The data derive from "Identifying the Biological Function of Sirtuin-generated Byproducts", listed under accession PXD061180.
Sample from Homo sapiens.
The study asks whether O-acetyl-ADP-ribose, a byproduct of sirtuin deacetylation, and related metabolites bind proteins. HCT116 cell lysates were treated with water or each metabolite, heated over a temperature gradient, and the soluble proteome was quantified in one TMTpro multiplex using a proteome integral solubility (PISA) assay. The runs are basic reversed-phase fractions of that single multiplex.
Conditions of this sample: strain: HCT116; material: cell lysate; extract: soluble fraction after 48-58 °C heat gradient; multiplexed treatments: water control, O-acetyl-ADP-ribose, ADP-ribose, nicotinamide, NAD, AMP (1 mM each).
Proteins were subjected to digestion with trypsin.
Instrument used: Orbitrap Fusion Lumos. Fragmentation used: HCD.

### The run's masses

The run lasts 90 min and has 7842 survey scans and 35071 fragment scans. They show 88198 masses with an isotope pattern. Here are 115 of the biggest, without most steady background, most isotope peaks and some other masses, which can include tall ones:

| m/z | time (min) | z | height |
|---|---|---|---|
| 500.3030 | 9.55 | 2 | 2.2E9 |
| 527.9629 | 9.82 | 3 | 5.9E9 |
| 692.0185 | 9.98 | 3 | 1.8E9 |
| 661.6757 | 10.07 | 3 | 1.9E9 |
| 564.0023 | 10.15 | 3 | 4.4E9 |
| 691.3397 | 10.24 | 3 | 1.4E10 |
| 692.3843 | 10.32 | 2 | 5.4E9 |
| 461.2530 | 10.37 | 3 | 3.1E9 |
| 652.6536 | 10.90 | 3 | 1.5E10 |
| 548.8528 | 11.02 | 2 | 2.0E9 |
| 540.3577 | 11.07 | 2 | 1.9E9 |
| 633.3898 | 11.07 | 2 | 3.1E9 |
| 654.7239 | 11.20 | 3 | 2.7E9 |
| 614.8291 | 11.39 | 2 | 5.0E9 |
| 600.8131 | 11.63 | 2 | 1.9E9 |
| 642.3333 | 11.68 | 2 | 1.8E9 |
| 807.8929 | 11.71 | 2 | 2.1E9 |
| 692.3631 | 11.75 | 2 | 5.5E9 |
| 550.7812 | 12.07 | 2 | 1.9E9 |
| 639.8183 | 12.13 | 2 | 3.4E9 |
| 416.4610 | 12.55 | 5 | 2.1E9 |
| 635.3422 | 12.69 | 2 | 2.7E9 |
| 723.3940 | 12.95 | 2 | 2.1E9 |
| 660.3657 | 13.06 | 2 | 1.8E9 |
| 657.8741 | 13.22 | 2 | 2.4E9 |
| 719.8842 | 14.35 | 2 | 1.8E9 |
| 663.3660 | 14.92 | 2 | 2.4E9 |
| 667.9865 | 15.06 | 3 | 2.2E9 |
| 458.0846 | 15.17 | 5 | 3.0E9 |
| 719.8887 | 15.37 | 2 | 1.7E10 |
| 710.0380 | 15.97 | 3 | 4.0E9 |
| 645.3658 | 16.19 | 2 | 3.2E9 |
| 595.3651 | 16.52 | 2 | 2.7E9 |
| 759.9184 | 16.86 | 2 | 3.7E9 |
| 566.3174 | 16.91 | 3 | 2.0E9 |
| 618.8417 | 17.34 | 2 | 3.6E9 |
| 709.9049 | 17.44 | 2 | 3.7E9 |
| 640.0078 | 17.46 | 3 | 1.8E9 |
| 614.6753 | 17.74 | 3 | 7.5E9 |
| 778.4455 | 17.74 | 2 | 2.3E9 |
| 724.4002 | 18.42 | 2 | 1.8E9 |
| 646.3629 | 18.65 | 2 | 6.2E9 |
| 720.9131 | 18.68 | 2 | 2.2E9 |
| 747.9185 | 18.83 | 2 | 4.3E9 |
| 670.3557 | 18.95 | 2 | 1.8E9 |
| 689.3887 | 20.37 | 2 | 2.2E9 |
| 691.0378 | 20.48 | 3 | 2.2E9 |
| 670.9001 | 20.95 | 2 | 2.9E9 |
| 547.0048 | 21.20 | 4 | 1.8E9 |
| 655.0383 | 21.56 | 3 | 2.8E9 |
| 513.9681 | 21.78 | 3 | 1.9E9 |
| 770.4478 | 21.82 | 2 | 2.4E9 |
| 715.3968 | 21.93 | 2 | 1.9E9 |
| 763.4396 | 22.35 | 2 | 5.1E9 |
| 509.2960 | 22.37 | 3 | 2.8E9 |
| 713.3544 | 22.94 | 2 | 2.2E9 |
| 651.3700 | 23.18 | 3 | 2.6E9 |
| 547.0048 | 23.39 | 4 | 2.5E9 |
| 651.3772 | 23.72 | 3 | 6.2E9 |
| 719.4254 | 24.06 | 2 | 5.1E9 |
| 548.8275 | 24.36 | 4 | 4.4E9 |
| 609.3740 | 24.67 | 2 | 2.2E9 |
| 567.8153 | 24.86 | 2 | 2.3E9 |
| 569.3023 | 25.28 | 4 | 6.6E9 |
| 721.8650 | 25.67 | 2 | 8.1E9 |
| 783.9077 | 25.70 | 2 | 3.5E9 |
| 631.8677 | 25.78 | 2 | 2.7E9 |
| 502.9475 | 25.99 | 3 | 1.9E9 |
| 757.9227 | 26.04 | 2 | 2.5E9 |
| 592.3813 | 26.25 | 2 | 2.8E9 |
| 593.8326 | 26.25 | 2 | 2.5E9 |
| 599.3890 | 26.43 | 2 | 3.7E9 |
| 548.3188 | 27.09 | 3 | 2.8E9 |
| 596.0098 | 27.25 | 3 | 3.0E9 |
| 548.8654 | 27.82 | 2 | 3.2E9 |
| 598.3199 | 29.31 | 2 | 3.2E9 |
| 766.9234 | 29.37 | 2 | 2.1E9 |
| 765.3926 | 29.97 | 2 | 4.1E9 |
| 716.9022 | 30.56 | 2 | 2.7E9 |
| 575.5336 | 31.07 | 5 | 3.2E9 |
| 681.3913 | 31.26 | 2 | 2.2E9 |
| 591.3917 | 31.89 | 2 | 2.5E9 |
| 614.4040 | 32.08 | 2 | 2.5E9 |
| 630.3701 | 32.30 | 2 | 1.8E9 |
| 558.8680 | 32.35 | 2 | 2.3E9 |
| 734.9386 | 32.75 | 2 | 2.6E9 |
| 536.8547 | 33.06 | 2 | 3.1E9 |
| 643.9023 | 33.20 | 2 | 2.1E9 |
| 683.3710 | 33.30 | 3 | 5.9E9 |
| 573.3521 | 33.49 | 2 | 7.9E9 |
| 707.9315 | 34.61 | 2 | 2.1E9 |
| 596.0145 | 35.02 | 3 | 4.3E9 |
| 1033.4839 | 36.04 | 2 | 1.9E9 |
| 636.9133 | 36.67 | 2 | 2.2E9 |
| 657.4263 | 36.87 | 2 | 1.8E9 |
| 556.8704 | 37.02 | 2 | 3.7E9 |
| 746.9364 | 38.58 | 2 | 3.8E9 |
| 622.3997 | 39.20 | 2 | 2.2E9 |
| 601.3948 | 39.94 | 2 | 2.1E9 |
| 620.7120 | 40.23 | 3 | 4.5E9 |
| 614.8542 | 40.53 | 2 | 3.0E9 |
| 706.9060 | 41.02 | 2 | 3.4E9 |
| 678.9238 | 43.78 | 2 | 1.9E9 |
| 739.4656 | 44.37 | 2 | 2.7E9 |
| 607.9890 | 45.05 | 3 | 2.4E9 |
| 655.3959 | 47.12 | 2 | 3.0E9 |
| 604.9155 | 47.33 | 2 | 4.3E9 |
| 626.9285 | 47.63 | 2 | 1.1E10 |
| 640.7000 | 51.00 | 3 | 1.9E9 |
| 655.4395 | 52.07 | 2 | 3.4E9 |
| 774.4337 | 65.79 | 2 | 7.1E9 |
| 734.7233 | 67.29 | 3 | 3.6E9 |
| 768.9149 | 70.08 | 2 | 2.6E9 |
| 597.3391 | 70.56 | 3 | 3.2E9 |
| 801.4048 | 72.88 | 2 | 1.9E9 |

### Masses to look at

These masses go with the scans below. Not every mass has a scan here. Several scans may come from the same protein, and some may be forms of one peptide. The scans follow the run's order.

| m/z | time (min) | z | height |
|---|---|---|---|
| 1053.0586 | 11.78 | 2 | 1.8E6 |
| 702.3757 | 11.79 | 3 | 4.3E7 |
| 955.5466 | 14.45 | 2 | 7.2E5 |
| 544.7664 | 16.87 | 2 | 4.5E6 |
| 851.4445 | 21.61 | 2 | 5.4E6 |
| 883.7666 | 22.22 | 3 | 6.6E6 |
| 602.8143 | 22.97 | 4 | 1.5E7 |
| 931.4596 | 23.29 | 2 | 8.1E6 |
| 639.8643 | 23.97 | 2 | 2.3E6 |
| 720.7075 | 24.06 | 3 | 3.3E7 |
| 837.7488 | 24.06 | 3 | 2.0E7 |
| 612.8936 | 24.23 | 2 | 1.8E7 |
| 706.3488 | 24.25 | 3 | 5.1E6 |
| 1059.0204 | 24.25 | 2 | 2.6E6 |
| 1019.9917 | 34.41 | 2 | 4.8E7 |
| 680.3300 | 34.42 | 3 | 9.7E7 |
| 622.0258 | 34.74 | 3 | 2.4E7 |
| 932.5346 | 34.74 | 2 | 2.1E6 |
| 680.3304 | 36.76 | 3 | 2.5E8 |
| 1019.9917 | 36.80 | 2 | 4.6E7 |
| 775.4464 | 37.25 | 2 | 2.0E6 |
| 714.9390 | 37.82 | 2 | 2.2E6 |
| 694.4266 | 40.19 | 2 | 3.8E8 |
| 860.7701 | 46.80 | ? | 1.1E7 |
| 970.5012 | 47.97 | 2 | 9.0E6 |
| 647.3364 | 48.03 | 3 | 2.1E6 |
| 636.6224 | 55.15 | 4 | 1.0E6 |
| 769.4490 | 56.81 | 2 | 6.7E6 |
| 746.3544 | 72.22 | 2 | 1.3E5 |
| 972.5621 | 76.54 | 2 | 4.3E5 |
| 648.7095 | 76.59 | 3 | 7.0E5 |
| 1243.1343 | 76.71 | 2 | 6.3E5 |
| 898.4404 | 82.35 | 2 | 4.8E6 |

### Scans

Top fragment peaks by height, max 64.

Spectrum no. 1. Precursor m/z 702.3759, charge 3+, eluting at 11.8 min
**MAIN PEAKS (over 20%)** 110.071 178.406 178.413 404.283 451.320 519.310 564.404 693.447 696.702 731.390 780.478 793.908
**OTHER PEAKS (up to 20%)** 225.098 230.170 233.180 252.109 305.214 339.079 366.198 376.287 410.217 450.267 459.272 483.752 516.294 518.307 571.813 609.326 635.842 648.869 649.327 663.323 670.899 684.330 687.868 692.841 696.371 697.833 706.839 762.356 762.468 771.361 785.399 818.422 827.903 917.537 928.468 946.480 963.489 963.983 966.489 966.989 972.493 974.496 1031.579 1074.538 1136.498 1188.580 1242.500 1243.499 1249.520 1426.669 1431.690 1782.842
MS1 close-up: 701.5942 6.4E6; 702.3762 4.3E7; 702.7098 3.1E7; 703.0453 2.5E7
Peptide call: [+304.2071]-VDPDSQQNHSEIK[+304.2071]
Chance of being right: 99%
Peak assignments: 110.07 [H immonium]; 225.10 [HS internal]; 252.11 [NH internal]; 305.21 [intact tag]; 376.29 [a1]; 404.28 [b1]; 450.27 [y5-18(2+)]; 451.32 [y1]; 459.27 [y5(2+)]; 516.29 [y6(2+)]; 519.31 [b2]; 564.40 [y2]; 571.81 [y7-17(2+)]; 635.84 [y8-17(2+)]; 663.32 [b9(2+)]; 687.87 [y9(2+)]; 693.45 [y3]; 696.37 [precursor-18(3+)]; 696.70 [precursor-17(3+)]; 697.83 [b10-18(2+)]; 706.84 [b10(2+)]; 731.39 [b4]; 762.36 [b11-18(2+)]; 762.47 [y4-18]; 771.36 [b11(2+)]; 780.48 [y4]; 785.40 [y11-17(2+)]; 793.91 [y11(2+)]; 818.42 [b5]; 827.90 [b12(2+)]; 917.54 [y5]; 928.47 [b6-18]; 946.48 [b6]; 1031.58 [y6]; 1074.54 [b7]; 1188.58 [b8]

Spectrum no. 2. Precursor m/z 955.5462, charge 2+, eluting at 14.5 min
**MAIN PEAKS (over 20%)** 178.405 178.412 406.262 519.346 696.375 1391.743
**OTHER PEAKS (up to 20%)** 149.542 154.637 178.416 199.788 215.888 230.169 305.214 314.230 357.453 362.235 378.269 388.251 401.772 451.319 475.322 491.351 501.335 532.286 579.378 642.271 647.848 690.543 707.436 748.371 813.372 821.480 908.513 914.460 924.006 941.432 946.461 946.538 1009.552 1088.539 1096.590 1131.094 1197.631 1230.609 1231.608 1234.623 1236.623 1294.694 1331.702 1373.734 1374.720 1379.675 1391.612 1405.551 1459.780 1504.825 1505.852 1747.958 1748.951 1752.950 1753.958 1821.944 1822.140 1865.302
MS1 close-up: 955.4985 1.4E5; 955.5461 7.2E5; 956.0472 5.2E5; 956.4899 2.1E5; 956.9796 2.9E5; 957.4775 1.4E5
Peptide call: [+304.2071]-TIPPTSTSNQQK[+304.2071]
Chance of being right: 99%
Peak assignments: 305.21 [intact tag]; 378.27 [a1]; 406.26 [b1]; 451.32 [y1]; 491.35 [a2]; 501.34 [b2-18]; 519.35 [b2]; 579.38 [y2]; 647.85 [y9(2+)]; 696.38 [y10(2+)]; 707.44 [y3]; 821.48 [y4]; 908.51 [y5]; 946.54 [precursor-18(2+)]; 1009.55 [y6]; 1096.59 [y7]; 1197.63 [y8]; 1294.69 [y9]; 1331.70 [b10]; 1373.73 [y10-18]; 1374.72 [y10-17]; 1391.74 [y10]; 1459.78 [b11]; 1504.83 [y11]

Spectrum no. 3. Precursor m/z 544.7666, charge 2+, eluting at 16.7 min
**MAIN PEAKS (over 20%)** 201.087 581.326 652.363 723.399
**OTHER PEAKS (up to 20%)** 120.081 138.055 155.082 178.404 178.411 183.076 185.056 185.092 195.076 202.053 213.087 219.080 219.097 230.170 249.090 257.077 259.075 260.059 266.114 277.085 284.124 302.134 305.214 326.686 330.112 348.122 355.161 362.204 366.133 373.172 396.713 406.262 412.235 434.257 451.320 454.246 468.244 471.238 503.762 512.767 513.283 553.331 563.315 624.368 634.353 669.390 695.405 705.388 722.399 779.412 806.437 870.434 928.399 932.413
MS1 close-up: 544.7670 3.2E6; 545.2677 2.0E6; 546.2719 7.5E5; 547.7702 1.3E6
Peptide call: [+304.2071]-EFAAM[+15.9949]EA
Chance of being right: 98%
Peak assignments: 120.08 [F immonium]; 201.09 [y2-18]; 219.08 [AM[+15.9949] internal]; 219.10 [y2]; 249.09 [M[+15.9949]E-28 internal]; 259.08 [M[+15.9949]E-18 internal]; 277.09 [M[+15.9949]E internal]; 302.13 [y3-64]; 305.21 [intact tag]; 348.12 [y3-18]; 366.13 [y3]; 373.17 [y4-64]; 406.26 [a1]; 434.26 [b1]; 512.77 [precursor-64(2+)]; 553.33 [a2]; 563.32 [b2-18]; 581.33 [b2]; 624.37 [a3]; 634.35 [b3-18]; 652.36 [b3]; 695.41 [a4]; 705.39 [b4-18]; 723.40 [b4]; 806.44 [b5-64]; 870.43 [b5]

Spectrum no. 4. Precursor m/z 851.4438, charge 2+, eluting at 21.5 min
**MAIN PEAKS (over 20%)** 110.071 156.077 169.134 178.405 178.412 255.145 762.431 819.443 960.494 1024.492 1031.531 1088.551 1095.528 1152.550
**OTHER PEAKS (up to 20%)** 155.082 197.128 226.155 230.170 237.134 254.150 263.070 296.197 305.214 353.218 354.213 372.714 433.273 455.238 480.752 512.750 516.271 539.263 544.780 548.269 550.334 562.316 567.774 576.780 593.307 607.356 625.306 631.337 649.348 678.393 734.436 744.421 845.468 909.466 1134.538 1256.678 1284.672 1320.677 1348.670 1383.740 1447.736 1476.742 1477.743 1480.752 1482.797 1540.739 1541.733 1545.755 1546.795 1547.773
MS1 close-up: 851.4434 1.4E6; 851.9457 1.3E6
Peptide call: [+304.2071]-QESIM[+15.9949]DAGPVVVH
Chance of being right: 99%
Peak assignments: 110.07 [H immonium]; 155.08 [GP internal]; 156.08 [y1]; 169.13 [PV-28 internal]; 197.13 [PV internal]; 237.13 [y2-18]; 254.15 [GPV internal]; 255.15 [y2]; 263.07 [M[+15.9949]D internal]; 296.20 [PVV internal]; 305.21 [intact tag]; 353.22 [GPVV internal]; 354.21 [y3]; 433.27 [b1]; 550.33 [y5]; 562.32 [b2]; 607.36 [y6]; 631.34 [b3-18]; 649.35 [b3]; 678.39 [y7]; 734.44 [a4]; 744.42 [b4-18]; 762.43 [b4]; 819.44 [precursor-64(2+)]; 845.47 [b5-64]; 909.47 [b5]; 960.49 [b6-64]; 1024.49 [b6]; 1031.53 [b7-64]; 1088.55 [b8-64]; 1095.53 [b7]; 1134.54 [b8-18]; 1152.55 [b8]; 1284.67 [b10-64]; 1320.68 [a10]; 1348.67 [b10]; 1383.74 [b11-64]; 1447.74 [b11]

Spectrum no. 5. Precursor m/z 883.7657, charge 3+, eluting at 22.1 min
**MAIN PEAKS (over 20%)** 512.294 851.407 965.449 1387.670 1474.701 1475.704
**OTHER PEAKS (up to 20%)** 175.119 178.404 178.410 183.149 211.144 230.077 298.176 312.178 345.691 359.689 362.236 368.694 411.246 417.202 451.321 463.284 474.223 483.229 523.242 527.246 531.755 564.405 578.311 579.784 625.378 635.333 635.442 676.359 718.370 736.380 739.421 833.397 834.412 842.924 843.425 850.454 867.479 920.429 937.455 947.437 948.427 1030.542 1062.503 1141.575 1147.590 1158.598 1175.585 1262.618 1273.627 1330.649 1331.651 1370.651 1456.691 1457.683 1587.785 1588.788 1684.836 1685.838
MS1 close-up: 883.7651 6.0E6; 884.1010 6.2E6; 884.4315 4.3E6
Peptide call: [+304.2071]-GTDGTDNPLSGGDQYQNITVHR
Chance of being right: 99%
Peak assignments: 175.12 [y1]; 183.15 [PL-28 internal]; 211.14 [PL internal]; 230.08 [DN internal]; 298.18 [PLS internal]; 312.18 [y2]; 362.24 [b1]; 411.25 [y3]; 463.28 [b2]; 512.29 [y4]; 527.25 [PLSGGD internal]; 578.31 [b3]; 625.38 [y5]; 635.33 [b4]; 718.37 [b5-18]; 736.38 [b5]; 739.42 [y6]; 833.40 [b6-18]; 834.41 [y15-17(2+)]; 842.92 [y15(2+)]; 843.43 [y15(2+) isotope]; 850.45 [y7-17]; 851.41 [b6]; 867.48 [y7]; 937.46 [a7]; 947.44 [b7-18]; 948.43 [b7-17]; 965.45 [b7]; 1030.54 [y8]; 1062.50 [b8]; 1141.58 [y9-17]; 1147.59 [a9]; 1158.60 [y9]; 1175.59 [b9]; 1262.62 [b10]; 1273.63 [y10]; 1330.65 [y11]; 1331.65 [y11 isotope]; 1370.65 [y12-17]; 1387.67 [y12]; 1456.69 [y13-18]; 1457.68 [y13-17]; 1474.70 [y13]; 1475.70 [y13 isotope]; 1587.79 [y14]; 1588.79 [y14 isotope]; 1684.84 [y15]; 1685.84 [y15 isotope]

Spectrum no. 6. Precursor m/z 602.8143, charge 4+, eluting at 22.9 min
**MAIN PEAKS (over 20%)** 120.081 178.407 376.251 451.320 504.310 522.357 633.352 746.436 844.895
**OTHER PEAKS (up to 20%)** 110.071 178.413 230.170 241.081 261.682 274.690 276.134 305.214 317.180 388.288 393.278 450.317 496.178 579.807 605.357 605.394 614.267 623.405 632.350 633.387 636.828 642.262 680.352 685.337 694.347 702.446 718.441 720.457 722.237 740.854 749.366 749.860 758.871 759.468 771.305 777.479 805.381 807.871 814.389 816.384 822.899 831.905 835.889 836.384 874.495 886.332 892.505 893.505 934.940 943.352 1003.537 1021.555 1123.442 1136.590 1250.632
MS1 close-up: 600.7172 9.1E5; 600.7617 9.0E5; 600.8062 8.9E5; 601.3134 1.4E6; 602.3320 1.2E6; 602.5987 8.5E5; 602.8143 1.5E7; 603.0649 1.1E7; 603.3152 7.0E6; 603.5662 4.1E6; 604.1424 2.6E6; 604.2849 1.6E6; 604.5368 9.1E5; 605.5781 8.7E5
Peptide call: [+304.2071]-AQEIFQDNHEDGPTAK[+304.2071]
Chance of being right: 99%
Peak assignments: 110.07 [H immonium]; 120.08 [F immonium]; 261.68 [y2(2+)]; 276.13 [FQ internal]; 305.21 [intact tag]; 376.25 [b1]; 451.32 [y1]; 496.18 [DNHE internal]; 504.31 [b2]; 522.36 [y2]; 579.81 [y8(2+)]; 605.36 [a3]; 605.39 [y3-18]; 623.41 [y3]; 633.35 [b3]; 636.83 [y9(2+)]; 694.35 [b9(2+)]; 702.45 [y4-18]; 718.44 [a4]; 720.46 [y4]; 746.44 [b4]; 749.37 [y11-18(2+)]; 749.86 [b10-18(2+)]; 758.87 [b10(2+)]; 759.47 [y5-18]; 777.48 [y5]; 807.87 [b11-17(2+)]; 816.38 [b11(2+)]; 822.90 [y12-18(2+)]; 831.91 [y12(2+)]; 835.89 [b12-18(2+)]; 836.38 [b12-17(2+)]; 844.90 [b12(2+)]; 874.50 [y6-18]; 892.51 [y6]; 893.51 [b5]; 934.94 [b14-18(2+)]; 1021.56 [b6]; 1136.59 [b7]; 1250.63 [b8]

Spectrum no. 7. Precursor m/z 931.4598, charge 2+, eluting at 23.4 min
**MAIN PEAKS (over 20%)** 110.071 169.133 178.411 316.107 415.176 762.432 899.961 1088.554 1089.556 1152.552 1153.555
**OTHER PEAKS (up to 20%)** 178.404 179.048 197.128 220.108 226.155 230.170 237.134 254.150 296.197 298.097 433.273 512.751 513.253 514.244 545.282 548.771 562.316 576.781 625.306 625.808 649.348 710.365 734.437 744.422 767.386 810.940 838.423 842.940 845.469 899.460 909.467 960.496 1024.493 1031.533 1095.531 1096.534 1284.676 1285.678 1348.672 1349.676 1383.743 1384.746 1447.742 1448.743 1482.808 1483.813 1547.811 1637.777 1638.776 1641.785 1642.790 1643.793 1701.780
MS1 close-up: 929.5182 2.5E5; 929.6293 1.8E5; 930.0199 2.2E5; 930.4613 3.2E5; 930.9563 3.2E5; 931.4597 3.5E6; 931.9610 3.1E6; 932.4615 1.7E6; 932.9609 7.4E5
Relative to scan 4, this peptide measures about 160.03 Da heavier. The peaks in common include that scan's b3, b4, b5, b6, b7, b8, b10 and b11. Moved by the same mass: that scan's y1 to 316.11 (y2 here), y2 to 415.18 (y3 here), y3 to 514.24 (y4 here), y5 to 710.37 (y6 here), y6 to 767.39 (y7 here).
Peptide call: [+304.2071]-QESIM[+15.9949]DAGPVVVHC[+57.0215]
Chance of being right: 99%
Peak assignments: 110.07 [H immonium]; 179.05 [y1]; 254.15 [GPV internal]; 296.20 [PVV internal]; 298.10 [y2-18]; 316.11 [y2]; 415.18 [y3]; 433.27 [b1]; 514.24 [y4]; 562.32 [b2]; 649.35 [b3]; 710.37 [y6]; 734.44 [a4]; 744.42 [b4-18]; 762.43 [b4]; 767.39 [y7]; 838.42 [y8]; 845.47 [b5-64]; 899.46 [precursor-64(2+)]; 909.47 [b5]; 960.50 [b6-64]; 1024.49 [b6]; 1031.53 [b7-64]; 1088.55 [b8-64]; 1089.56 [b8-64 isotope]; 1095.53 [b7]; 1096.53 [b7 isotope]; 1152.55 [b8]; 1153.56 [b8 isotope]; 1284.68 [b10-64]; 1348.67 [b10]; 1383.74 [b11-64]; 1447.74 [b11]; 1482.81 [b12-64]

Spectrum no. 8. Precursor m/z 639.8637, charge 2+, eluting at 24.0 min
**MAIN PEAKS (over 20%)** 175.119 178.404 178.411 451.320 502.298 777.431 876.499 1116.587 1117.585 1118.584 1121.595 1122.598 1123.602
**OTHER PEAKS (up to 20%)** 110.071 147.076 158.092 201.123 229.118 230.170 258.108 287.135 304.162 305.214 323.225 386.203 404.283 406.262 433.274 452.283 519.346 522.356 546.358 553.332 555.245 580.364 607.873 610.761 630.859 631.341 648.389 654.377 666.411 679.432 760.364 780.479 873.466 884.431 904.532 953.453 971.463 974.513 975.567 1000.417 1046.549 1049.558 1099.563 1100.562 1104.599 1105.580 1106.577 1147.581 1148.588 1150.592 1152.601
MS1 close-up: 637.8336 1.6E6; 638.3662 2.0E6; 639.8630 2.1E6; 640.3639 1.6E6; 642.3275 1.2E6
Peptide call: [+304.2071]-TLEEVVER
Chance of being right: 99%
Peak assignments: 158.09 [y1-17]; 175.12 [y1]; 287.14 [y2-17]; 304.16 [y2]; 305.21 [intact tag]; 386.20 [y3-17]; 406.26 [b1]; 502.30 [y4]; 519.35 [b2]; 630.86 [precursor-18(2+)]; 631.34 [y5]; 648.39 [b3]; 777.43 [b4]; 873.47 [y7]; 876.50 [b5]; 975.57 [b6]

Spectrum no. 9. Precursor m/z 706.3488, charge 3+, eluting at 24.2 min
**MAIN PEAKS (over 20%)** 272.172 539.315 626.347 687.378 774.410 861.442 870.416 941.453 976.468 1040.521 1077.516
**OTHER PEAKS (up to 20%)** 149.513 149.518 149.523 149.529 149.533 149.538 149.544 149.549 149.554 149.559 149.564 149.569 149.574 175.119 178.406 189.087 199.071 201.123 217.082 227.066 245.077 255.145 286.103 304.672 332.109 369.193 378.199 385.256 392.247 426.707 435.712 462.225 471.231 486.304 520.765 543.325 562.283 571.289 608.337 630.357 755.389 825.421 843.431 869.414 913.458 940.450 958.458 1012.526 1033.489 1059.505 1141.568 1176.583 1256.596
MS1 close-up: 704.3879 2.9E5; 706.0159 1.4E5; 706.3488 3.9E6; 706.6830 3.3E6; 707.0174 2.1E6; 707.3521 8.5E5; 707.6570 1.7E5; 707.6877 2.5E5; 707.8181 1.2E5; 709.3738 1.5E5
Peptide call: [+304.2071]-SFSEDAVTDSSGSGTLPR
Chance of being right: 99%
Peak assignments: 175.12 [y1]; 189.09 [SE-28 internal]; 199.07 [SE-18 internal]; 201.12 [VT internal]; 217.08 [SE internal]; 227.07 [ED-18 internal]; 245.08 [ED internal]; 255.15 [y2-17]; 272.17 [y2]; 332.11 [SED internal]; 385.26 [y3]; 392.25 [b1]; 486.30 [y4]; 539.32 [b2]; 543.33 [y5]; 608.34 [b3-18]; 626.35 [b3]; 630.36 [y6]; 687.38 [y7]; 755.39 [b4]; 774.41 [y8]; 843.43 [y9-18]; 861.44 [y9]; 870.42 [b5]; 913.46 [a6]; 941.45 [b6]; 958.46 [y10-18]; 976.47 [y10]; 1012.53 [a7]; 1040.52 [b7]; 1059.51 [y11-18]; 1077.52 [y11]; 1141.57 [b8]; 1176.58 [y12]; 1256.60 [b9]

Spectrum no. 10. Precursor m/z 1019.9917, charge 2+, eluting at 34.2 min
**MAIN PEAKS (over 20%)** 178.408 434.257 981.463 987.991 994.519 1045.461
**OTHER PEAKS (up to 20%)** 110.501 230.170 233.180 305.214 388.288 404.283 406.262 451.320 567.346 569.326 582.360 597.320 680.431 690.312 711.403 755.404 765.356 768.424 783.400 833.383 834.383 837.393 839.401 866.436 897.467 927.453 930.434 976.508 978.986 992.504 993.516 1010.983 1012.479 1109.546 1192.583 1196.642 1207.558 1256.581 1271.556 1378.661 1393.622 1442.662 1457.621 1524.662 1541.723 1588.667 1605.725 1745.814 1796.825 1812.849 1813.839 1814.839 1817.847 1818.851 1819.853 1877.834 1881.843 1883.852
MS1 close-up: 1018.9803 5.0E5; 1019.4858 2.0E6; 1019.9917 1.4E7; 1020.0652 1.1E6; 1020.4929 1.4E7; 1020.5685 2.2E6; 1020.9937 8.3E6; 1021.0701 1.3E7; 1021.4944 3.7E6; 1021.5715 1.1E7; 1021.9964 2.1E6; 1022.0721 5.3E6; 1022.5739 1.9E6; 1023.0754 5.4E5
Peptide call: [+304.2071]-EYWM[+15.9949]DPEGEMK[+304.2071]
Chance of being right: 99%
Peak assignments: 305.21 [intact tag]; 406.26 [a1]; 434.26 [b1]; 451.32 [y1]; 569.33 [a2]; 582.36 [y2]; 597.32 [b2]; 711.40 [y3]; 755.40 [a3]; 768.42 [y4]; 783.40 [b3]; 866.44 [b4-64]; 897.47 [y5]; 930.43 [b4]; 976.51 [y6-18]; 981.46 [b5-64]; 987.99 [precursor-64(2+)]; 994.52 [y6]; 1010.98 [precursor-18(2+)]; 1045.46 [b5]; 1109.55 [y7]; 1192.58 [y8-64]; 1207.56 [b7-64]; 1256.58 [y8]; 1271.56 [b7]; 1378.66 [y9-64]; 1393.62 [b9-64]; 1442.66 [y9]; 1457.62 [b9]; 1524.66 [b10-64]; 1541.72 [y10-64]; 1588.67 [b10]; 1605.73 [y10]

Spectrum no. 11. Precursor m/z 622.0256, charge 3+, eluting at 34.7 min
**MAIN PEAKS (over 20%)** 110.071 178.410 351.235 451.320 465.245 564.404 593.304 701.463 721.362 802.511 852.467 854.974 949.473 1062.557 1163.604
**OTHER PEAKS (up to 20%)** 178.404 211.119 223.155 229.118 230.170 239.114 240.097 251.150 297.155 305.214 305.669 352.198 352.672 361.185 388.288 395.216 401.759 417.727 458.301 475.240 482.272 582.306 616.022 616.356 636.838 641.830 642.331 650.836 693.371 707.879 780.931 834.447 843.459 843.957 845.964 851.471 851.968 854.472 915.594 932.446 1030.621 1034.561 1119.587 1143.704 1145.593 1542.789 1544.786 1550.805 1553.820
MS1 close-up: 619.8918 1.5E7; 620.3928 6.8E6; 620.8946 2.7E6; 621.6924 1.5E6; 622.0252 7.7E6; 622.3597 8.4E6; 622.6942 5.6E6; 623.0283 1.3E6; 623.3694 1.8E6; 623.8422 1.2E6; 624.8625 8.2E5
Peptide call: [+304.2071]-C[+57.0215]QQLDLTHLK[+304.2071]
Chance of being right: 99%
Peak assignments: 110.07 [H immonium]; 211.12 [TH-28 internal]; 223.16 [HL-28 internal]; 229.12 [LD internal]; 239.11 [TH internal]; 251.15 [HL internal]; 305.21 [intact tag]; 351.24 [y3(2+)]; 352.20 [LTH internal]; 401.76 [y4(2+)]; 451.32 [y1]; 458.30 [y5(2+)]; 465.25 [b1]; 564.40 [y2]; 593.30 [b2]; 616.02 [precursor-18(3+)]; 616.36 [precursor-18(3+) isotope]; 641.83 [b8-18(2+)]; 642.33 [b8-18(2+) isotope]; 650.84 [b8(2+)]; 693.37 [a3]; 701.46 [y3]; 721.36 [b3]; 802.51 [y4]; 834.45 [b4]; 915.59 [y5]; 932.45 [b5-17]; 949.47 [b5]; 1030.62 [y6]; 1034.56 [a6]; 1062.56 [b6]; 1143.70 [y7]; 1145.59 [b7-18]; 1163.60 [b7]

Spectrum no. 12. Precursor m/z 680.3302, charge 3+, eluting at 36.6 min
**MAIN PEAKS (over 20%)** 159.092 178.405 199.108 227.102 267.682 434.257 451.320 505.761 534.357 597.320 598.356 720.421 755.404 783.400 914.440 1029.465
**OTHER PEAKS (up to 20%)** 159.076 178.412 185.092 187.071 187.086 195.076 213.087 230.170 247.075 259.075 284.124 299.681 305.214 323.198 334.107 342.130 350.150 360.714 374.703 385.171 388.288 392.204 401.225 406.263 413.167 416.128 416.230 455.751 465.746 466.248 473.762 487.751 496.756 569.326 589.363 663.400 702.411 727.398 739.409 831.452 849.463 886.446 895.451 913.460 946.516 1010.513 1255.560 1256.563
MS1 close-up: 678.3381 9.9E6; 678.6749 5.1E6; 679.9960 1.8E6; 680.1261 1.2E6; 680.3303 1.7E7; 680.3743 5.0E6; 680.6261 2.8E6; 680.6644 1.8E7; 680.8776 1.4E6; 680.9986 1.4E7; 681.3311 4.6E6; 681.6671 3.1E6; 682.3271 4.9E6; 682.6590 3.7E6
Same neutral mass as scan 10, in a different charge state, but 2 min later. A modification may sit on another residue here, which would move the fragments between the two sites. Recurring here: that scan's b1, b2, b3 and y1.
Peptide call: [+304.2071]-EYWMDPEGEM[+15.9949]K[+304.2071]
Chance of being right: 99%
Peak assignments: 159.08 [EG-28 internal]; 159.09 [W immonium]; 185.09 [DP-28 internal]; 187.07 [EG internal]; 199.11 [PE-28 internal]; 213.09 [DP internal]; 227.10 [PE internal]; 247.08 [MD internal]; 267.68 [y2-64(2+)]; 284.12 [PEG internal]; 299.68 [y2(2+)]; 305.21 [intact tag]; 334.11 [GEM[+15.9949] internal]; 342.13 [DPE internal]; 350.15 [YW internal]; 406.26 [a1]; 413.17 [PEGE internal]; 434.26 [b1]; 451.32 [y1]; 473.76 [y6-64(2+)]; 496.76 [y6-18(2+)]; 505.76 [y6(2+)]; 534.36 [y2-64]; 569.33 [a2]; 597.32 [b2]; 598.36 [y2]; 663.40 [y3-64]; 720.42 [y4-64]; 727.40 [y3]; 755.40 [a3]; 783.40 [b3]; 849.46 [y5-64]; 886.45 [a4]; 895.45 [y5-18]; 913.46 [y5]; 914.44 [b4]; 946.52 [y6-64]; 1010.51 [y6]; 1029.47 [b5]; 1255.56 [b7]; 1256.56 [b7 isotope]

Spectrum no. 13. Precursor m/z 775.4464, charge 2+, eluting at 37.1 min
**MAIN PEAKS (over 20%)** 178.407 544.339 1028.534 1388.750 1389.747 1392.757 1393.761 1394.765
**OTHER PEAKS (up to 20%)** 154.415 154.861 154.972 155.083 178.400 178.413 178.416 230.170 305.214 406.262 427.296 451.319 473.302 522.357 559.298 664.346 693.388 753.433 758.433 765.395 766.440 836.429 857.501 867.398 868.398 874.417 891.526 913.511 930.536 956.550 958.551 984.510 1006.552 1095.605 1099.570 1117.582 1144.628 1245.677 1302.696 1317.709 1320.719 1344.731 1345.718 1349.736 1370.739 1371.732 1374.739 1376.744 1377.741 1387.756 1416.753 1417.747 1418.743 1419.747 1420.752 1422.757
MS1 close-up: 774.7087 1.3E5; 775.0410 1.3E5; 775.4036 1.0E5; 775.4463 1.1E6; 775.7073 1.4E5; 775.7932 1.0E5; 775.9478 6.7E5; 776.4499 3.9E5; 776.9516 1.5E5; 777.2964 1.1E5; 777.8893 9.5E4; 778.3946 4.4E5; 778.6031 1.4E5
Peptide call: [+304.2071]-TWTVVDAK[+304.2071] with a sodium ion in place of a proton (+21.982 Da); the site is not settled
Chance of being right: 40%
Peak assignments: 305.21 [intact tag]; 406.26 [b1]; 451.32 [y1]; 522.36 [y2]; 693.39 [b3]; 758.43 [y4]; 766.44 [precursor-18(2+)]; 857.50 [y5]; 891.53 [b5]; 958.55 [y6]; 1028.53 [b6]; 1099.57 [b7]; 1144.63 [y7]

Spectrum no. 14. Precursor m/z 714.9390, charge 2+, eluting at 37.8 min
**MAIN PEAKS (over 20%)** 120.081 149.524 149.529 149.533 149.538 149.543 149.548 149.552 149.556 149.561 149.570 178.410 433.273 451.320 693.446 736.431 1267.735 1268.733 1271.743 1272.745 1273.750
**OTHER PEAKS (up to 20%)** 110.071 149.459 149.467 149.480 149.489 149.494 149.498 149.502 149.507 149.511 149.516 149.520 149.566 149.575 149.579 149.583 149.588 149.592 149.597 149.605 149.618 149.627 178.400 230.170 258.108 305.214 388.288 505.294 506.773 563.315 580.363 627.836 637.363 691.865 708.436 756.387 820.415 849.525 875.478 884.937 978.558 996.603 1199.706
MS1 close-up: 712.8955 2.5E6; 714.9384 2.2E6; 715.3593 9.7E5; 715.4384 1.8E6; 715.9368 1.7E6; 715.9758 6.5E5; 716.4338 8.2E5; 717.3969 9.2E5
Peptide call: [+304.2071]-QFGVLEK[+304.2071]
Chance of being right: 99%
Peak assignments: 120.08 [F immonium]; 305.21 [intact tag]; 433.27 [b1]; 451.32 [y1]; 563.32 [b2-17]; 580.36 [y2]; 637.36 [b3]; 693.45 [y3]; 708.44 [a4]; 736.43 [b4]; 978.56 [b6]; 996.60 [y6]

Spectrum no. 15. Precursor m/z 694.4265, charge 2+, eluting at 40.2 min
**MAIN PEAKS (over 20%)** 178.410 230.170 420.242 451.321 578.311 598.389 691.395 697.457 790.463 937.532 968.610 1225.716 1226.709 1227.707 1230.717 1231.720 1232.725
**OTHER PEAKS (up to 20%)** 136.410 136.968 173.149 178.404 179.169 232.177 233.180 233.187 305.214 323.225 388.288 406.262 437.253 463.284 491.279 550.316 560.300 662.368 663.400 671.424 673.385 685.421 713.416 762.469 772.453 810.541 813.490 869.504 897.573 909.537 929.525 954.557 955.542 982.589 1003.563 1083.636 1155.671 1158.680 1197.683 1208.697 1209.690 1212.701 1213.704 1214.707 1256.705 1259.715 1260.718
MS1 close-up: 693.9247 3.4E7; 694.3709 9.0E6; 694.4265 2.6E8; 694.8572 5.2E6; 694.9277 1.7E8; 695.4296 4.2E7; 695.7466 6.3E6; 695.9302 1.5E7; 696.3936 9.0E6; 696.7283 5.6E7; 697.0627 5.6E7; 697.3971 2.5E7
Peptide call: [+304.2071]-DASLVFK[+304.2071]
Chance of being right: 99%
Peak assignments: 305.21 [intact tag]; 420.24 [b1]; 451.32 [y1]; 463.28 [a2]; 491.28 [b2]; 550.32 [a3]; 560.30 [b3-18]; 578.31 [b3]; 598.39 [y2]; 663.40 [a4]; 673.39 [b4-18]; 685.42 [precursor-18(2+)]; 691.40 [b4]; 697.46 [y3]; 762.47 [a5]; 772.45 [b5-18]; 790.46 [b5]; 810.54 [y4]; 897.57 [y5]; 909.54 [a6]; 937.53 [b6]; 968.61 [y6]

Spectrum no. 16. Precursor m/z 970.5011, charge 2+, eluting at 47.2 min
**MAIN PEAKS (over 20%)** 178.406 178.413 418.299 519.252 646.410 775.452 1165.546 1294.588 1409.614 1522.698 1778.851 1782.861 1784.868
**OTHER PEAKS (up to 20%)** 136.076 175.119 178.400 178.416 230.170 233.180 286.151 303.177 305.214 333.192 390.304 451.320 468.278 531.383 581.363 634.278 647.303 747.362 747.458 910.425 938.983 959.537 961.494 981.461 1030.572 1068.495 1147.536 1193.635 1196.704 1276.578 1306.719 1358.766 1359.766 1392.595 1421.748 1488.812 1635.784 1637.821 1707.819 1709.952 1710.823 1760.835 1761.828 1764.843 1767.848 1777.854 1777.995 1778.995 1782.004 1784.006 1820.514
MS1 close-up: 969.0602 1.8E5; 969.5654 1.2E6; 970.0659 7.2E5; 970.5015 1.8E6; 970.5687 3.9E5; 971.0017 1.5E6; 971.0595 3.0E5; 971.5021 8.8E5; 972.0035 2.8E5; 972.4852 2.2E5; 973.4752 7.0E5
Peptide call: [+304.2071]-LIDEPSAYLDSEQR
Chance of being right: 99%
Peak assignments: 136.08 [Y immonium]; 175.12 [y1]; 286.15 [y2-17]; 303.18 [y2]; 305.21 [intact tag]; 390.30 [a1]; 418.30 [b1]; 519.25 [y4]; 531.38 [b2]; 634.28 [y5]; 646.41 [b3]; 647.30 [PSAYLD internal]; 747.36 [y6]; 747.46 [a4]; 775.45 [b4]; 910.43 [y7]; 959.54 [b6]; 961.49 [precursor-18(2+)]; 981.46 [y8]; 1030.57 [b7]; 1068.50 [y9]; 1147.54 [y10-18]; 1165.55 [y10]; 1193.64 [b8]; 1276.58 [y11-18]; 1294.59 [y11]; 1306.72 [b9]; 1392.60 [y12-17]; 1409.61 [y12]; 1421.75 [b10]; 1522.70 [y13]; 1637.82 [b12]

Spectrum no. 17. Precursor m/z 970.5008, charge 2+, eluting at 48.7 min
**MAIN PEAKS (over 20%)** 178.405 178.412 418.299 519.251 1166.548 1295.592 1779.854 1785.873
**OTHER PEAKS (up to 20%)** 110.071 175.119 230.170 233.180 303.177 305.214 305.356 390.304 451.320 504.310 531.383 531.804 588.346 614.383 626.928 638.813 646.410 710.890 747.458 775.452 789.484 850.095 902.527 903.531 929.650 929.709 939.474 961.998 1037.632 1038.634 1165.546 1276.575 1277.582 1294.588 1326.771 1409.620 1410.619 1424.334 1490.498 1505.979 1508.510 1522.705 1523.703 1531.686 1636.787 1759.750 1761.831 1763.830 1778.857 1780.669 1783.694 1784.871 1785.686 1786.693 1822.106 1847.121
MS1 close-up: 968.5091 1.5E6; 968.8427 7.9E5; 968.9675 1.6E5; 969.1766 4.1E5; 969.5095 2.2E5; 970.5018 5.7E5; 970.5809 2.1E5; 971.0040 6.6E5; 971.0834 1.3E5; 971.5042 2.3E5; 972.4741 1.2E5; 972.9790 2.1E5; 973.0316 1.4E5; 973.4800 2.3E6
Same precursor as scan 16, but 2 min later. Shared peaks include that scan's b4, y1, y2, y4, y10, y11, y12 and y13.
Peptide call: [+304.2071]-LIDEPSAYLDSEQR
Chance of being right: 99%
Peak assignments: 175.12 [y1]; 303.18 [y2]; 305.21 [intact tag]; 390.30 [a1]; 418.30 [b1]; 519.25 [y4]; 531.38 [b2]; 646.41 [b3]; 747.46 [a4]; 775.45 [b4]; 1165.55 [y10]; 1276.58 [y11-18]; 1277.58 [y11-18 isotope]; 1294.59 [y11]; 1409.62 [y12]; 1522.71 [y13]

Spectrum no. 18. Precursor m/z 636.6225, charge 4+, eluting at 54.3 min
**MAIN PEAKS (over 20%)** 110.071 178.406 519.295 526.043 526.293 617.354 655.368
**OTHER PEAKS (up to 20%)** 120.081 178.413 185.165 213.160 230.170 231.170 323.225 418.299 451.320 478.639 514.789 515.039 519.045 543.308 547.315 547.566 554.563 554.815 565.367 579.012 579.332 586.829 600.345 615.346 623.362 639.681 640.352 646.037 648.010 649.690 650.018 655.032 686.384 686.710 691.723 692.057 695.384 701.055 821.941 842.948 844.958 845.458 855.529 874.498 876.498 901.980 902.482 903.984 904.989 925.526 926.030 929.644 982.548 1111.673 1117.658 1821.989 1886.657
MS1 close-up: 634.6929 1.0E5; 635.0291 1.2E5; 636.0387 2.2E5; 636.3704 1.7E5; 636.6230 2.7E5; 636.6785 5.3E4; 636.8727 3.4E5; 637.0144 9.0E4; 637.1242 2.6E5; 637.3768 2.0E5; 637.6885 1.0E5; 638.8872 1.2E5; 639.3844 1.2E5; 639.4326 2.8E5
Peptide call: unidentified

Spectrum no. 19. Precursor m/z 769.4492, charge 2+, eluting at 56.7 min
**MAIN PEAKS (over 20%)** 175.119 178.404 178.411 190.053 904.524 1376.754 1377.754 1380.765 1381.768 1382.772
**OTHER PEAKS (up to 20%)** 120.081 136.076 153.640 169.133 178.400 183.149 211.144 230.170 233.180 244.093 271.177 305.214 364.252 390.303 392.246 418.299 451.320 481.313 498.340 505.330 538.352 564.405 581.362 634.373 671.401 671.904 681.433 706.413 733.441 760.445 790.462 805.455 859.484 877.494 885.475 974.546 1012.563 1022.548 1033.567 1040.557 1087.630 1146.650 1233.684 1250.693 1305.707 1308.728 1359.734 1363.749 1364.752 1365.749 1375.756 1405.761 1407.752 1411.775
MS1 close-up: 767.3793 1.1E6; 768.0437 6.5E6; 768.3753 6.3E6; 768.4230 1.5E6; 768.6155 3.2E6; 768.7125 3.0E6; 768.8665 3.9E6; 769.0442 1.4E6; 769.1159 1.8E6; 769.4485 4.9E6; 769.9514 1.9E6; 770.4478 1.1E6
Peptide call: [+304.2071]-SLEVGSYPILR
Chance of being right: 99%
Peak assignments: 136.08 [Y immonium]; 175.12 [y1]; 271.18 [y2-17]; 305.21 [intact tag]; 364.25 [a1]; 392.25 [b1]; 481.31 [y4-17]; 498.34 [y4]; 505.33 [b2]; 634.37 [b3]; 733.44 [b4]; 760.45 [precursor-18(2+)]; 790.46 [b5]; 805.46 [y7]; 859.48 [b6-18]; 877.49 [b6]; 904.52 [y8]; 1012.56 [a7]; 1022.55 [b7-18]; 1033.57 [y9]; 1040.56 [b7]; 1146.65 [y10]; 1250.69 [b9]

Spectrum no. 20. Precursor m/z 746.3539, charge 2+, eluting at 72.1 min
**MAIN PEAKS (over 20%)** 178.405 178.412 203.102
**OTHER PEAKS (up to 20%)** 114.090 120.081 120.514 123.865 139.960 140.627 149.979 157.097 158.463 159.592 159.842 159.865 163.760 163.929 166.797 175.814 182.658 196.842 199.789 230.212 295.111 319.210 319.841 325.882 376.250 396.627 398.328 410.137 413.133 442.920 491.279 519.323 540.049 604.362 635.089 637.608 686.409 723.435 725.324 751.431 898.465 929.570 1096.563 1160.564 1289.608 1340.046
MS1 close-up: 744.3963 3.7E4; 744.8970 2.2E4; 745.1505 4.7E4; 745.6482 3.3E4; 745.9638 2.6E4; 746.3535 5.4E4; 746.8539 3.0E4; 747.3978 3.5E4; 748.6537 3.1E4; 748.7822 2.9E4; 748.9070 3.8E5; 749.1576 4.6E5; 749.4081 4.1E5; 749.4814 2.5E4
Peptide call: [+304.2071]-ADIFM[+15.9949]FDEPS
Chance of being right: 99%
Peak assignments: 120.08 [F immonium]; 203.10 [y2]; 376.25 [b1]; 410.14 [M[+15.9949]FD internal]; 491.28 [b2]; 604.36 [b3]; 723.44 [a4]; 751.43 [b4]; 898.47 [b5]; 1096.56 [b7-64]; 1160.56 [b7]; 1289.61 [b8]

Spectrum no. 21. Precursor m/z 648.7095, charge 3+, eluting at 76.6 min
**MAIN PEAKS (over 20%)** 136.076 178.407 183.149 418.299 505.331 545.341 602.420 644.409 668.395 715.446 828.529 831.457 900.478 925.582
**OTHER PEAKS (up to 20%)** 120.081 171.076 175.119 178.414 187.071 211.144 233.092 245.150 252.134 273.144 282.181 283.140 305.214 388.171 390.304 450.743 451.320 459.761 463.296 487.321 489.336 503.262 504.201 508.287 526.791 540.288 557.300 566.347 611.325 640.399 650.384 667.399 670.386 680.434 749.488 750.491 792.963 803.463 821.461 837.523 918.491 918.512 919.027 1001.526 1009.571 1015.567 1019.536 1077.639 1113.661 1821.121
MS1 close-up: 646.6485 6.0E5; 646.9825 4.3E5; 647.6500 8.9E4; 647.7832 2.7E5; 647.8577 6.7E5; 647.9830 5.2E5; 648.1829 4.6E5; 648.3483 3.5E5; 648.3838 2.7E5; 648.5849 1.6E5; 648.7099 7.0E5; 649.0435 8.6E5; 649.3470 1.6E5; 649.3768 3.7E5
Peptide call: [+304.2071]-ISYYSTPIAVGTVIR
Chance of being right: 99%
Peak assignments: 136.08 [Y immonium]; 175.12 [y1]; 183.15 [PI-28 internal]; 211.14 [PI internal]; 282.18 [PIA internal]; 305.21 [intact tag]; 390.30 [a1]; 418.30 [b1]; 463.30 [y9(2+)]; 487.32 [b2-18]; 505.33 [b2]; 545.34 [y5]; 640.40 [a3]; 644.41 [y6]; 650.38 [b3-18]; 668.40 [b3]; 715.45 [y7]; 803.46 [a4]; 828.53 [y8]; 831.46 [b4]; 900.48 [b5-18]; 918.49 [b5]; 925.58 [y9]; 1001.53 [b6-18]; 1019.54 [b6]; 1113.66 [y11]

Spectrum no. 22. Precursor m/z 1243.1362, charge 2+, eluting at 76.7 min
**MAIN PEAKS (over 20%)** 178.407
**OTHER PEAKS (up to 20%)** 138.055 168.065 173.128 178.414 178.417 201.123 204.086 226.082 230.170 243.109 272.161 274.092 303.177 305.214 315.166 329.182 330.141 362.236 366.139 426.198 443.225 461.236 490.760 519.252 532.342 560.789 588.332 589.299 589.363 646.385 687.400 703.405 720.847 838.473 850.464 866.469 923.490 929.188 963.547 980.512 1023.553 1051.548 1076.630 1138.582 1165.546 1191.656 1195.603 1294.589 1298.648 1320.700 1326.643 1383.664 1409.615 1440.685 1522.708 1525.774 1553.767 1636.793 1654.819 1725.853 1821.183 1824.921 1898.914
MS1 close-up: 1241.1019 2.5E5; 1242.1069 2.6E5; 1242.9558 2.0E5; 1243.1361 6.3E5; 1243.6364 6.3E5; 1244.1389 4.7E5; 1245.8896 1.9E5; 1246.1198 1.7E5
Relative to scan 16, this peptide measures about 545.27 Da heavier. Recurring here: that scan's y2, y4, y10, y11, y12 and y13. Shifted by that mass: scan 16's b1 to 963.55 (b6 here), b2 to 1076.63 (b7 here), b3 to 1191.66 (b8 here), b4 to 1320.70 (b9 here).
Peptide call: [+304.2071]-PADVYLIDEPSAYLDSEQR
Chance of being right: 90%
Peak assignments: 303.18 [y2]; 305.21 [intact tag]; 519.25 [y4]; 588.33 [b3]; 687.40 [b4]; 850.46 [b5]; 963.55 [b6]; 1076.63 [b7]; 1165.55 [y10]; 1191.66 [b8]; 1294.59 [y11]; 1320.70 [b9]; 1409.62 [y12]; 1522.71 [y13]

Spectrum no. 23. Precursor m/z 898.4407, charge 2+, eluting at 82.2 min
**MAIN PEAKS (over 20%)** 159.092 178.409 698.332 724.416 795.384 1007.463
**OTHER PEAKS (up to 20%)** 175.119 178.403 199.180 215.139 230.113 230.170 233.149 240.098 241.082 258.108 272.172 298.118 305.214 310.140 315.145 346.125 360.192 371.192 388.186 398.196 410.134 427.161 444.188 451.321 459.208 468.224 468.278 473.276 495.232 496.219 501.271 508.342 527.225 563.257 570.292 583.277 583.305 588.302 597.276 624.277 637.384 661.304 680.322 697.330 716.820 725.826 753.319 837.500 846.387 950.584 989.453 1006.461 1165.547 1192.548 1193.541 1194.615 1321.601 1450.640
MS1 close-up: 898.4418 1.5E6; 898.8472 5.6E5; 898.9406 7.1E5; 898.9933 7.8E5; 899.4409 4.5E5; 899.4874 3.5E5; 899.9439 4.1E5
Peptide call: [+304.2071]-YDDPPDWQEILT
Chance of being right: 99%
Peak assignments: 159.09 [W immonium]; 215.14 [y2-18]; 230.11 [QE-28 internal]; 233.15 [y2]; 240.10 [QE-18 internal]; 258.11 [QE internal]; 305.21 [intact tag]; 310.14 [DPP internal]; 315.15 [WQ internal]; 371.19 [QEI internal]; 444.19 [WQE internal]; 468.28 [b1]; 496.22 [PPDW internal]; 527.23 [PDWQ internal]; 583.31 [b2]; 624.28 [PPDWQ internal]; 680.32 [b3-18]; 698.33 [b3]; 753.32 [PPDWQE internal]; 795.38 [b4]; 989.45 [b6-18]; 1007.46 [b6]; 1165.55 [a7]; 1193.54 [b7]; 1321.60 [b8]; 1450.64 [b9]

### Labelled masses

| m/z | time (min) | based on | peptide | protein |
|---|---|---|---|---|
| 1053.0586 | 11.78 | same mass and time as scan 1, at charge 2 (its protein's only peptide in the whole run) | [+304.2071]-VDPDSQQNHSEIK[+304.2071] | NUSAP1 (rests on one peptide) |
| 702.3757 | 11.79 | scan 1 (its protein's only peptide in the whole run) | [+304.2071]-VDPDSQQNHSEIK[+304.2071] | NUSAP1 (rests on one peptide) |
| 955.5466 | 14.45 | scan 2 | [+304.2071]-TIPPTSTSNQQK[+304.2071] | WBP4 |
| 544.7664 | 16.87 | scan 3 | [+304.2071]-EFAAM[+15.9949]EA | WBP4 |
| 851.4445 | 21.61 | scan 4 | [+304.2071]-QESIM[+15.9949]DAGPVVVH | PTPN11 |
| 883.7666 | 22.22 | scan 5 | [+304.2071]-GTDGTDNPLSGGDQYQNITVHR | XRCC5 |
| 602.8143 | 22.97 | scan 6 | [+304.2071]-AQEIFQDNHEDGPTAK[+304.2071] | XRCC5 |
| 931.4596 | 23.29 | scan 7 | [+304.2071]-QESIM[+15.9949]DAGPVVVHC[+57.0215] | PTPN11 |
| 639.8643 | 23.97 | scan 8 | [+304.2071]-TLEEVVER | INF2 |
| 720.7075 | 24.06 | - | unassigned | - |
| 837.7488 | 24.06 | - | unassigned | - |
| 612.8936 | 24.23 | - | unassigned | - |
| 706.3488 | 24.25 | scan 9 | [+304.2071]-SFSEDAVTDSSGSGTLPR | INF2 |
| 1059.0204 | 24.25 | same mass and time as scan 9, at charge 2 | [+304.2071]-SFSEDAVTDSSGSGTLPR | INF2 |
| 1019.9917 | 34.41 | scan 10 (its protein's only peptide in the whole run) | [+304.2071]-EYWM[+15.9949]DPEGEMK[+304.2071] | SUB1 (rests on one peptide) |
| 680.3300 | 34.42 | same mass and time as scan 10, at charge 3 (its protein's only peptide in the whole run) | [+304.2071]-EYWM[+15.9949]DPEGEMK[+304.2071] | SUB1 (rests on one peptide) |
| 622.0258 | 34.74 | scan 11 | [+304.2071]-C[+57.0215]QQLDLTHLK[+304.2071] | ABCE1 |
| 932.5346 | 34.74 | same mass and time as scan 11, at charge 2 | [+304.2071]-C[+57.0215]QQLDLTHLK[+304.2071] | ABCE1 |
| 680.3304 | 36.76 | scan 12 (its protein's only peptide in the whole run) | [+304.2071]-EYWMDPEGEM[+15.9949]K[+304.2071] | SUB1 (rests on one peptide) |
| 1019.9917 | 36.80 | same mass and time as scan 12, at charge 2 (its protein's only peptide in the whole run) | [+304.2071]-EYWMDPEGEM[+15.9949]K[+304.2071] | SUB1 (rests on one peptide) |
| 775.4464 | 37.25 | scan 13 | [+304.2071]-TWTVVDAK[+304.2071] plus a sodium ion in place of a proton (+21.982 Da), site not determined (only a guess) | XRCC5, if the peptide is right |
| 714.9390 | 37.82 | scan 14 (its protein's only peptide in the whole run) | [+304.2071]-QFGVLEK[+304.2071] | POGK (rests on one peptide) |
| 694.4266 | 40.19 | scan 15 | [+304.2071]-DASLVFK[+304.2071] | ABCE1 |
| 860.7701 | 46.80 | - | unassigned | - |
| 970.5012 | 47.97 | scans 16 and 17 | [+304.2071]-LIDEPSAYLDSEQR | ABCE1 |
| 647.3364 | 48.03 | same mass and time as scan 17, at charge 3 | [+304.2071]-LIDEPSAYLDSEQR | ABCE1 |
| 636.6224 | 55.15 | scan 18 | unassigned | - |
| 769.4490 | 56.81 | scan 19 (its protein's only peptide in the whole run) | [+304.2071]-SLEVGSYPILR | DCAF10 (rests on one peptide) |
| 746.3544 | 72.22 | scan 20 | [+304.2071]-ADIFM[+15.9949]FDEPS | ABCE1 |
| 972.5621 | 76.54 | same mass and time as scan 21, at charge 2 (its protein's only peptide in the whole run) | [+304.2071]-ISYYSTPIAVGTVIR | CR2 (rests on one peptide) |
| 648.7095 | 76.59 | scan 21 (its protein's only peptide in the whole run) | [+304.2071]-ISYYSTPIAVGTVIR | CR2 (rests on one peptide) |
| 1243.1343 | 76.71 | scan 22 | [+304.2071]-PADVYLIDEPSAYLDSEQR | ABCE1 |
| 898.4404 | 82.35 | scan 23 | [+304.2071]-YDDPPDWQEILT | ABCE1 |

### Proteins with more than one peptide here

- Scans 2 and 3: 2 peptides of WW domain-binding protein 4 (WBP4, O75554). These scans cover residues 64-70 and 100-111 of its 376 residues.
- Scans 4 and 7: 2 peptides of Tyrosine-protein phosphatase non-receptor type 11 (PTPN11, Q06124). These scans cover residues 446-459 of its 593 residues.
- Scans 5 and 6: 2 peptides of X-ray repair cross-complementing protein 5 (XRCC5, P13010). These scans cover residues 60-81 and 550-565 of its 732 residues. Scan 13 may belong here too.
- Scans 8 and 9: 2 peptides of Inverted formin-2 (INF2, Q27J81). These scans cover residues 333-340 and 1192-1209 of its 1249 residues.
- Scans 11, 15, 16, 17, 20, 22 and 23: 6 peptides of ATP-binding cassette sub-family E member 1 (ABCE1, P61221). These scans cover residues 134-145, 201-210, 235-244, 326-332 and 479-497 of its 599 residues.